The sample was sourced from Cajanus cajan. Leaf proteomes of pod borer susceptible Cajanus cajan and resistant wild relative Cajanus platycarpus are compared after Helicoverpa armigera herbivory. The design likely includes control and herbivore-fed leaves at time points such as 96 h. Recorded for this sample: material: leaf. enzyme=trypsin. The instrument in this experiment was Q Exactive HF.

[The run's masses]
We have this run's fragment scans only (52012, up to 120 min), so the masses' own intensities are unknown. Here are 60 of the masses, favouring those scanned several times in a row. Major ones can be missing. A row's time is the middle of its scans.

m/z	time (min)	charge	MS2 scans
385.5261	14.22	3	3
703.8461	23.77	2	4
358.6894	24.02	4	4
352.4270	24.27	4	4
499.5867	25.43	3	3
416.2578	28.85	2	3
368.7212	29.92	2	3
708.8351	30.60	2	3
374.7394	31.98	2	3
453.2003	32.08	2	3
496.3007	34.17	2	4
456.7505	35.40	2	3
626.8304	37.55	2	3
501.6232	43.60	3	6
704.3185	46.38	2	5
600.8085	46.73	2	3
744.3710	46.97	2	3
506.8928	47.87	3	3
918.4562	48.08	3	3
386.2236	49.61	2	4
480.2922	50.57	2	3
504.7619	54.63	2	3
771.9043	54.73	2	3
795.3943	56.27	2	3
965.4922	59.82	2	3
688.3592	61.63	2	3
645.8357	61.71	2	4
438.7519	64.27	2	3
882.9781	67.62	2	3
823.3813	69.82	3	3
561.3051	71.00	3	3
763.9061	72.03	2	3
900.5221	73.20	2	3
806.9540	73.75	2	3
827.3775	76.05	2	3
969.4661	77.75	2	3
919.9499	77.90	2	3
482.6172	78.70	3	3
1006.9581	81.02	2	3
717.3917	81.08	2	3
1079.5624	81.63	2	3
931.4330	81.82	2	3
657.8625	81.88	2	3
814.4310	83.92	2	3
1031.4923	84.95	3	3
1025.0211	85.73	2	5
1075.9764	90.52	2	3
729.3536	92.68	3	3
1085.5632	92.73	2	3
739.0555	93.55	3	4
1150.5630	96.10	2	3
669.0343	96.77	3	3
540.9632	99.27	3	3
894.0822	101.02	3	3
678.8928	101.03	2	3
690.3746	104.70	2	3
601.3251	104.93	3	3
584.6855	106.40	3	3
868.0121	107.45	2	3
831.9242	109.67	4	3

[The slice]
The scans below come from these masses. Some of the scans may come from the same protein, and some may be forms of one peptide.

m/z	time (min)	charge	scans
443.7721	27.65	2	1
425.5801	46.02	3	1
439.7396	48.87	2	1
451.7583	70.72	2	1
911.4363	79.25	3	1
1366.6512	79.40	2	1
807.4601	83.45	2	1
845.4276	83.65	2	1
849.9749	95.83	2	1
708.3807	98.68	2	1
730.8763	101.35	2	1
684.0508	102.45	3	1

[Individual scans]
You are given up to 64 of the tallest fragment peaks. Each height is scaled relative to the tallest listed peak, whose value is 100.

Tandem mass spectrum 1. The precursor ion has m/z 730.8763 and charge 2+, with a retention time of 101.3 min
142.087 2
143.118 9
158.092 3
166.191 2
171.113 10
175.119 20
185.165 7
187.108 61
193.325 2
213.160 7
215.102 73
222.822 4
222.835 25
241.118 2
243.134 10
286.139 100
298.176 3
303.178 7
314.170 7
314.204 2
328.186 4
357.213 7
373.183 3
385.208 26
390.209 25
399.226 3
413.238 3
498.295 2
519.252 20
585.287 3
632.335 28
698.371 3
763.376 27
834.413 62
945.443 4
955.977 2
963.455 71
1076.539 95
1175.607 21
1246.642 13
Peak annotations: 175.119 = y(1) +R, 303.178 = y(3) +GA, 390.209 = y(4) +S, 519.252 = y(5) +E, 632.335 = y(6) +L, 763.376 = y(7) +M, 834.413 = y(8) +A, 963.455 = y(9) +E, 1076.539 = y(10) +L, 1175.607 = y(11) +V, 1246.642 = y(12) +A, 215.102 = b(2) +DV, 286.139 = b(3) +A, 385.208 = b(4) +V, 498.295 = b(5) +L, 698.371 = b(7) +EA, 158.092 = y(1)-NH3, 373.183 = y(4)-NH3, 945.443 = y(9)-H2O, 187.108 = a(2), 357.213 = a(4), 143.118 = VA-CO internal, 171.113 = VA internal, 185.165 = VL-CO internal, 213.160 = VL internal, 243.134 = LE internal, 314.170 = LEA internal, 413.238 = AVLE internal
Top hit: DVAVLEAMLESGAR, 0.99
Protein: Uncharacterized protein YMR315W family (KK1_013866, A0A151SUL4)

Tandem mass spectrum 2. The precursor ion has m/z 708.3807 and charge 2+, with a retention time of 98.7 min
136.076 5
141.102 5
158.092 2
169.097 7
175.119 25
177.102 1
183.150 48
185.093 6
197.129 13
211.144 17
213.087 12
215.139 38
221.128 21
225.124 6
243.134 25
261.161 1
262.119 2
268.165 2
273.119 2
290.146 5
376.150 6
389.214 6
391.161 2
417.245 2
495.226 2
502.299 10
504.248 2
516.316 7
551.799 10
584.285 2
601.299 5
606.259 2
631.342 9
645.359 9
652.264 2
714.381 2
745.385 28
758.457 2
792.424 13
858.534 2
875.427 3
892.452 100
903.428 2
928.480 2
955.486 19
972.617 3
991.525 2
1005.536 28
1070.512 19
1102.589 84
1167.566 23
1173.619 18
Peak annotations: 175.119 = y(1) +R, 290.146 = y(2) +D, 389.214 = y(3) +V, 502.299 = y(4) +L, 631.342 = y(5) +E, 745.385 = y(6) +N, 892.452 = y(7) +F, 1005.536 = y(8) +I, 1102.589 = y(9) +P, 551.799 = y(9)^2+, 1173.619 = y(10) +A, 243.134 = b(2) +EL, 158.092 = y(1)-NH3, 273.119 = y(2)-NH3, 875.427 = y(7)-NH3, 225.124 = b(2)-H2O, 215.139 = a(2), 141.102 = AP-CO internal, 169.097 = AP internal, 183.150 = PI-CO internal, 211.144 = PI internal, 261.161 = IF internal, 262.119 = FN internal, 391.161 = FNE internal, 504.248 = IFNE internal, 601.299 = PIFNE internal, 714.381 = PIFNEL internal
Top hit: ELAPIFNELVDR, 0.99
Protein: Glutathione synthetase (KK1_032909, A0A151RSL8)

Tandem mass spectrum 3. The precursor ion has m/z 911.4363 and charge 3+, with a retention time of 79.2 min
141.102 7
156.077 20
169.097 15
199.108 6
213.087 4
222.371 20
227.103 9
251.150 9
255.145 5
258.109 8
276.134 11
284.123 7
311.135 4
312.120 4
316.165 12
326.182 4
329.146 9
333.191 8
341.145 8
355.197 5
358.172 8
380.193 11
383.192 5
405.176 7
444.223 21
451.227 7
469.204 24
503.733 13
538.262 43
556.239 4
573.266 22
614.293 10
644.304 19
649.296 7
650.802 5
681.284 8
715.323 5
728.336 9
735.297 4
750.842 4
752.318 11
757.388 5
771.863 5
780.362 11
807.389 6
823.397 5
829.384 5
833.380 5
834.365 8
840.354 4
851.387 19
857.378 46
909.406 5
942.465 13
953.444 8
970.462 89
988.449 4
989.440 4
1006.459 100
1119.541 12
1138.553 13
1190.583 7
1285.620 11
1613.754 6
Peak annotations: 156.077 = y(1) +H, 255.145 = y(2) +V, 326.182 = y(3) +A, 538.262 = y(5) +PD, 780.362 = y(7) +NQ, 909.406 = y(8) +E, 1006.459 = y(9) +P, 503.733 = y(9)^2+, 1119.541 = y(10) +L, 1190.583 = y(11) +A, 251.150 = b(2) +LH, 380.193 = b(3) +E, 451.227 = b(4) +A, 614.293 = b(5) +Y, 728.336 = b(6) +N, 857.378 = b(7) +E, 970.462 = b(8) +I, 1138.553 = b(10) +PA, 1285.620 = b(11) +F, 771.863 = b(13)^2+ +QE, 1613.754 = b(14) +A, 807.389 = b(14)^2+, 649.296 = y(6)-NH3, 988.449 = y(9)-H2O, 989.440 = y(9)-NH3, 840.354 = b(7)-NH3, 953.444 = b(8)-NH3, 829.384 = a(7), 942.465 = a(8), 141.102 = PA-CO internal, 169.097 = PA internal, 199.108 = PE-CO internal, 213.087 = PD internal, 227.103 = PE internal, 258.109 = QE internal, 276.134 = FQ internal, 284.123 = PDA internal, 311.135 = QEA-H2O internal, 316.165 = PAF internal, 329.146 = QEA internal, 341.145 = PEN internal, 383.192 = PDAV internal, 405.176 = FQE internal, 444.223 = PAFQ internal, 469.204 = PENQ internal, 573.266 = PAFQE internal, 644.304 = PAFQEA internal, 681.284 = PENQPD internal
Top hit: LHEAYNEIPAFQEALPENQPDAVH, 0.99
Protein: glutathione transferase (KK1_026021, A0A151SBA6)

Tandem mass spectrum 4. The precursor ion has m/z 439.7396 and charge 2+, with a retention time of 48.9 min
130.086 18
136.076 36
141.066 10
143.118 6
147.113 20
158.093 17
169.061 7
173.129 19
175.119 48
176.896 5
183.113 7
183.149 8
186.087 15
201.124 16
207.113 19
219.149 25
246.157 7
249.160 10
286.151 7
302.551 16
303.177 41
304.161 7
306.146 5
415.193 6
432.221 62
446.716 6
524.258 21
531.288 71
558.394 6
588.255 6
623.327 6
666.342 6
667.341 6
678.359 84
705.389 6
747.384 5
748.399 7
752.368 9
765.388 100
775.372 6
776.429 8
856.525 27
Peak annotations: 175.119 = y(1) +R, 246.157 = y(2) +A, 303.177 = y(3) +G, 432.221 = y(4) +E, 531.288 = y(5) +V, 678.359 = y(6) +F, 765.388 = y(7) +S, 201.124 = b(2) +LS, 158.093 = y(1)-NH3, 286.151 = y(3)-NH3, 415.193 = y(4)-NH3, 747.384 = y(7)-H2O, 183.113 = b(2)-H2O, 173.129 = a(2)
Top hit: LSFVEGAR, 0.99
Protein: Uncharacterized protein YMR315W family (KK1_013866, A0A151SUL4)

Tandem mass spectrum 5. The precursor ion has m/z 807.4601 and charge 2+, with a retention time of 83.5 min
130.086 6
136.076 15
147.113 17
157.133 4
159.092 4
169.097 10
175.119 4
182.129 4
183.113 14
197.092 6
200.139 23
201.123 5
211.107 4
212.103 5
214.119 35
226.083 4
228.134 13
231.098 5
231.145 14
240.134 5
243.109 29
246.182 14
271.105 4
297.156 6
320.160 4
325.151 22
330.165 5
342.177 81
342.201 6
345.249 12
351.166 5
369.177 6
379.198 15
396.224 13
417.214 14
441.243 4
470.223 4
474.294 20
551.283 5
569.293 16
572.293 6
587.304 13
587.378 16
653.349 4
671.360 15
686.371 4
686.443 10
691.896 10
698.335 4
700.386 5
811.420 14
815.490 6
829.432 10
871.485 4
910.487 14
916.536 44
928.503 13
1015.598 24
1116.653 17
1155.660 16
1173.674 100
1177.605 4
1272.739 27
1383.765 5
Peak annotations: 147.113 = y(1) +K, 246.182 = y(2) +V, 345.249 = y(3) +V, 474.294 = y(4) +E, 587.378 = y(5) +I, 686.443 = y(6) +V, 815.490 = y(7) +E, 916.536 = y(8) +T, 1015.598 = y(9) +V, 1116.653 = y(10) +T, 1173.674 = y(11) +G, 1272.739 = y(12) +V, 214.119 = b(2) +VN, 342.177 = b(3) +Q, 441.243 = b(4) +V, 130.086 = y(1)-NH3, 1155.660 = y(11)-H2O, 1383.765 = y(13)-NH3, 691.896 = y(13)-H2O^2+, 197.092 = b(2)-NH3, 325.151 = b(3)-NH3, 183.113 = TV-H2O internal, 200.139 = QV-CO internal, 201.123 = TV internal, 228.134 = QV internal, 231.098 = TE internal, 243.109 = NQ internal, 330.165 = VTE internal, 342.201 = EVI internal
Top hit: VNQVGTVTEVIEVVK, 0.99
Protein: phosphopyruvate hydratase (KK1_006149, A0A151U2G1)

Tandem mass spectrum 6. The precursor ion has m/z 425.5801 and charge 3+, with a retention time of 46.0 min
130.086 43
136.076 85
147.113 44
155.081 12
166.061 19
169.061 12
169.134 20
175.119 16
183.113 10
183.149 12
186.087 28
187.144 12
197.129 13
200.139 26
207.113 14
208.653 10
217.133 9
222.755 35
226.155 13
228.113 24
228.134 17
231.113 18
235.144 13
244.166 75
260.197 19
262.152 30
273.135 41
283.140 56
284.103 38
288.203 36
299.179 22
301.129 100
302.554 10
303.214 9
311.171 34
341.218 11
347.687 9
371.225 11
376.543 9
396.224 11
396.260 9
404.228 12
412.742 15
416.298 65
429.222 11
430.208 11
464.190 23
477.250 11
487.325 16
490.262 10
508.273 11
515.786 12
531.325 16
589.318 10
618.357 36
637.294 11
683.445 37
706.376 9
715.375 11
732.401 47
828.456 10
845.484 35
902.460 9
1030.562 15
Peak annotations: 147.113 = y(1) +K, 260.197 = y(2) +L, 187.144 = y(3)^2+ +L, 487.325 = y(4) +N, 244.166 = y(4)^2+, 683.445 = y(6) +PV, 371.225 = y(9)^3+ +HYK, 301.129 = b(2) +YH, 464.190 = b(3) +Y, 902.460 = b(7), 508.273 = b(8)^2+ +L, 130.086 = y(1)-NH3, 273.135 = a(2), 311.171 = PVN internal, 341.218 = NLL internal, 429.222 = HYK internal, 136.076 = immonium Y
Top hit: YHYKPVNLLK, 0.99
Protein: glutathione transferase (KK1_026021, A0A151SBA6)
Another precursor seems to contribute: FPGQLNSDLRK (3+, m/z 425.57): 303.214 = y(2), 416.298 = y(3), 430.208 = b(4), 531.325 = y(4), 618.357 = y(5), 732.401 = y(6), 845.484 = y(7), 1030.562 = y(9)

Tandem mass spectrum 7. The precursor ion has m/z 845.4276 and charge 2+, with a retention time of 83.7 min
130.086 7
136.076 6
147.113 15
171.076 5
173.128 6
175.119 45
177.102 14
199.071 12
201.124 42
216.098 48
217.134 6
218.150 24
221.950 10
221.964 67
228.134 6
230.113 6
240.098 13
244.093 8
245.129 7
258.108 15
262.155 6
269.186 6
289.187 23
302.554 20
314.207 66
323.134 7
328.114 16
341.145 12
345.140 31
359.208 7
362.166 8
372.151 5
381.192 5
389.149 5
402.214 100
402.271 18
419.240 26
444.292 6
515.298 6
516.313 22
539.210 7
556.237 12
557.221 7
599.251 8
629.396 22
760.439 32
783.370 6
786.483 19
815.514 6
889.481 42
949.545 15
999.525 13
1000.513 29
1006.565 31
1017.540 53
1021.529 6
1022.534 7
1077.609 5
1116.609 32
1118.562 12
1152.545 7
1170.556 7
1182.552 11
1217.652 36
Peak annotations: 147.113 = y(1) +K, 218.150 = y(2) +A, 289.187 = y(3) +A, 402.271 = y(4) +L, 516.313 = y(5) +N, 629.396 = y(6) +L, 760.439 = y(7) +M, 889.481 = y(8) +E, 1017.540 = y(9) +Q, 1116.609 = y(10) +V, 1217.652 = y(11) +T, 216.098 = b(2) +TN, 345.140 = b(3) +E, 130.086 = y(1)-NH3, 201.124 = y(2)-NH3, 999.525 = y(9)-H2O, 1000.513 = y(9)-NH3, 199.071 = b(2)-NH3, 328.114 = b(3)-NH3, 556.237 = b(5)-H2O, 557.221 = b(5)-NH3, 783.370 = b(7)-H2O, 228.134 = VQ internal, 230.113 = QT internal, 240.098 = EQ-H2O internal, 244.093 = NE internal, 258.108 = EQ internal, 372.151 = NEQ internal, 389.149 = QEM internal
Top hit: TNEQTVQEMLNLAAK, 0.99
Protein: 26S proteasome non-ATPase regulatory subunit 14 (KK1_027285, A0A151S7Y5)

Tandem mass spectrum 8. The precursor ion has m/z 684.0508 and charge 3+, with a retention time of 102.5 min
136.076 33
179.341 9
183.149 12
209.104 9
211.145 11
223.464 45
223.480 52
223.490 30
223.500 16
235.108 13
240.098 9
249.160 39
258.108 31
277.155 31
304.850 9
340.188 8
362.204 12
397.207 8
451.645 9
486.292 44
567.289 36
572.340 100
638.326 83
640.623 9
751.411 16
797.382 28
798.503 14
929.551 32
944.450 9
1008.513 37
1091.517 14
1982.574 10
Peak annotations: 362.204 = y(4), 572.340 = y(6) +PI, 798.503 = y(8) +IL, 929.551 = y(9) +M, 209.104 = b(2) +HA, 567.289 = b(6), 638.326 = b(7) +A, 751.411 = b(8) +I, 1008.513 = b(10) +QE, 183.149 = LP-CO internal, 211.145 = LP internal, 240.098 = QE-H2O internal, 258.108 = QE internal
Top hit: HAGSTLAIQEIMILPIGASK, 0.90
Protein: phosphopyruvate hydratase (KK1_006149, A0A151U2G1)

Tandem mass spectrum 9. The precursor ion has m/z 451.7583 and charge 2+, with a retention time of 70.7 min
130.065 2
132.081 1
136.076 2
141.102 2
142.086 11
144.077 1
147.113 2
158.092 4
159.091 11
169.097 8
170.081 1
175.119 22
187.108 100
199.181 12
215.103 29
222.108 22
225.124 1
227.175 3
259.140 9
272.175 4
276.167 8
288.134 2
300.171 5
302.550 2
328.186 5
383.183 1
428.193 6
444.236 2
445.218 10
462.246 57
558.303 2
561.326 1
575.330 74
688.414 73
Peak annotations: 175.119 = y(1) +R, 276.167 = y(2) +T, 462.246 = y(3) +W, 575.330 = y(4) +L, 688.414 = y(5) +I, 215.103 = b(2) +DV, 328.186 = b(3) +I, 158.092 = y(1)-NH3, 259.140 = y(2)-NH3, 444.236 = y(3)-H2O, 445.218 = y(3)-NH3, 558.303 = y(4)-NH3, 187.108 = a(2), 199.181 = IL-CO internal, 227.175 = IL internal, 272.175 = LW-CO internal, 288.134 = WT internal, 300.171 = LW internal, 159.091 = immonium W
Top hit: DVILWTR, 0.99
Protein: Uncharacterized protein (KK1_020222, A0A151U9M1)

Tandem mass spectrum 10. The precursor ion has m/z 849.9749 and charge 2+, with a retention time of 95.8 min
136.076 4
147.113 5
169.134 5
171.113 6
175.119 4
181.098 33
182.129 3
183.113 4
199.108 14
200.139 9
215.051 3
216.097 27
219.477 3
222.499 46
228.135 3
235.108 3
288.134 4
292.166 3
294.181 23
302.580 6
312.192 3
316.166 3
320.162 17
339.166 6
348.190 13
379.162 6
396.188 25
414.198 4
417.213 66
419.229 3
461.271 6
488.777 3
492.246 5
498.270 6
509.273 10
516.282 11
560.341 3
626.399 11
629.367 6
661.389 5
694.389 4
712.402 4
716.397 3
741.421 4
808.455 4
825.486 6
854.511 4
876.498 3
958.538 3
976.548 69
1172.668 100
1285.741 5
Peak annotations: 147.113 = y(1) +K, 348.190 = y(4) +SGG, 461.271 = y(5) +I, 560.341 = y(6) +V, 661.389 = y(7) +T, 808.455 = y(8) +F, 976.548 = y(10) +PA, 488.777 = y(10)^2+, 1172.668 = y(12) +PV, 1285.741 = y(13) +L, 216.097 = b(2) +TN, 414.198 = b(4) +PT, 958.538 = y(10)-H2O, 396.188 = b(4)-H2O, 509.273 = b(5)-H2O, 171.113 = PT-CO internal, 181.098 = PT-H2O internal, 199.108 = PT internal, 294.181 = PVP internal, 312.192 = PTL internal, 316.166 = PAF internal, 320.162 = AFT internal, 417.213 = PAFT internal, 419.229 = AFTV internal, 516.282 = PAFTV internal, 629.367 = PAFTVI internal
Top hit: TNPTLPVPAFTVISGGK, 0.99
Protein: phosphopyruvate hydratase (KK1_006149, A0A151U2G1)

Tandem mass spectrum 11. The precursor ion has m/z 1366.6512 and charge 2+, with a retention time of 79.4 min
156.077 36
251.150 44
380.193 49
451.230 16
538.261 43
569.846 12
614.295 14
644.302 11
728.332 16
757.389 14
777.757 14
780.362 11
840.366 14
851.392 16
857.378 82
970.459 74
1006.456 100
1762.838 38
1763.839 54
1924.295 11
Same neutral mass as scan 3, at another charge and at about the same time. The peaks in common include that scan's b(5), b(6), b(7), b(8), y(1), y(5), y(7) and y(9).
Peak annotations: 156.077 = y(1) +H, 538.261 = y(5), 780.362 = y(7) +NQ, 1006.456 = y(9) +PE, 1762.838 = y(16), 251.150 = b(2) +LH, 380.193 = b(3) +E, 451.230 = b(4) +A, 614.295 = b(5) +Y, 728.332 = b(6) +N, 857.378 = b(7) +E, 970.459 = b(8) +I, 644.302 = PAFQEA internal, 1763.839 = y(16) iso1
Top hit: LHEAYNEIPAFQEALPENQPDAVH, 0.90
Protein: glutathione transferase (KK1_026021, A0A151SBA6)

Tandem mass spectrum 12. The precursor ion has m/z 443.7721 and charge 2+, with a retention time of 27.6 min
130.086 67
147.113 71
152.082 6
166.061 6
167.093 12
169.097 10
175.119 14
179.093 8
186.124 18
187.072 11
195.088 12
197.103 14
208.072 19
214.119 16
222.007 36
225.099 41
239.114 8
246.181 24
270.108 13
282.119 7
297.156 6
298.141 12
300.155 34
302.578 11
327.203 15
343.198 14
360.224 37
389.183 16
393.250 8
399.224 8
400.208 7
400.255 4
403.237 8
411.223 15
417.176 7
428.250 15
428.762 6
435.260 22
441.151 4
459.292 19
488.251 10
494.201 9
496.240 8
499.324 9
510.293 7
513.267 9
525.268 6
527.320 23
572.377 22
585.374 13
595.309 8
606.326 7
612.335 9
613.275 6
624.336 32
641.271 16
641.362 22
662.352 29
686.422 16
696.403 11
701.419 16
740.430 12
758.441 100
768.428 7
Peak annotations: 147.113 = y(1) +K, 246.181 = y(2) +V, 360.224 = y(3) +N, 459.292 = y(4) +V, 572.377 = y(5) +L, 701.419 = y(6) +E, 758.441 = y(7) +G, 186.124 = b(2) +KG, 428.250 = b(4) +EL, 527.320 = b(5) +V, 641.362 = b(6) +N, 740.430 = b(7) +V, 130.086 = y(1)-NH3, 343.198 = y(3)-NH3, 169.097 = b(2)-NH3, 297.156 = b(3)-H2O, 298.141 = b(3)-NH3, 411.223 = b(4)-NH3, 510.293 = b(5)-NH3, 624.336 = b(6)-NH3, 400.255 = a(4), 499.324 = a(5), 435.260 = precursor-NH3^2+, 187.072 = GE internal, 214.119 = VN internal, 300.155 = GEL internal, 327.203 = LVN internal, 399.224 = GELV internal
Top hit: KGELVNVK, 0.99
Protein: Uncharacterized protein YMR315W family (KK1_013866, A0A151SUL4)
Another precursor seems to contribute: SHGPDFVK (2+, m/z 443.72): 225.099 = b(2), 282.119 = b(3), 393.250 = y(3), 494.201 = b(5), 641.271 = b(6), 662.352 = y(6)

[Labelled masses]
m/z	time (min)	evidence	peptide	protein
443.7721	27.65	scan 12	KGELVNVK	Uncharacterized protein YMR315W family (A0A151SUL4)
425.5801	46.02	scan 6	YHYKPVNLLK	glutathione transferase (A0A151SBA6)
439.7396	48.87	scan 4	LSFVEGAR	Uncharacterized protein YMR315W family (A0A151SUL4)
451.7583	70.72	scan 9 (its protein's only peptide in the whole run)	DVILWTR	Uncharacterized protein (A0A151U9M1) (rests on one peptide)
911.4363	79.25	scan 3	LHEAYNEIPAFQEALPENQPDAVH	glutathione transferase (A0A151SBA6)
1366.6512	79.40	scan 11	LHEAYNEIPAFQEALPENQPDAVH	glutathione transferase (A0A151SBA6)
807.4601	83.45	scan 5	VNQVGTVTEVIEVVK	phosphopyruvate hydratase (A0A151U2G1)
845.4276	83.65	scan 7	TNEQTVQEMLNLAAK	26S proteasome non-ATPase regulatory subunit 14 (A0A151S7Y5)
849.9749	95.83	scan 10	TNPTLPVPAFTVISGGK	phosphopyruvate hydratase (A0A151U2G1)
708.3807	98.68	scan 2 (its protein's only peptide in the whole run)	ELAPIFNELVDR	Glutathione synthetase (A0A151RSL8) (rests on one peptide)
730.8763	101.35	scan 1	DVAVLEAMLESGAR	Uncharacterized protein YMR315W family (A0A151SUL4)
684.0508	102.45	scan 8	HAGSTLAIQEIMILPIGASK	phosphopyruvate hydratase (A0A151U2G1)

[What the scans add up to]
- Scans 1, 4 and 12: 3 peptides of Uncharacterized protein YMR315W family (KK1_013866, A0A151SUL4). These scans cover residues 306-335 of its 337 residues.
- Scans 3, 6 and 11: 2 peptides of glutathione transferase (KK1_026021, A0A151SBA6). These scans cover residues 40-49 and 201-224 of its 224 residues.
- Scans 5, 8 and 10: 3 peptides of phosphopyruvate hydratase (KK1_006149, A0A151U2G1). These scans cover residues 187-223 and 391-405 of its 477 residues.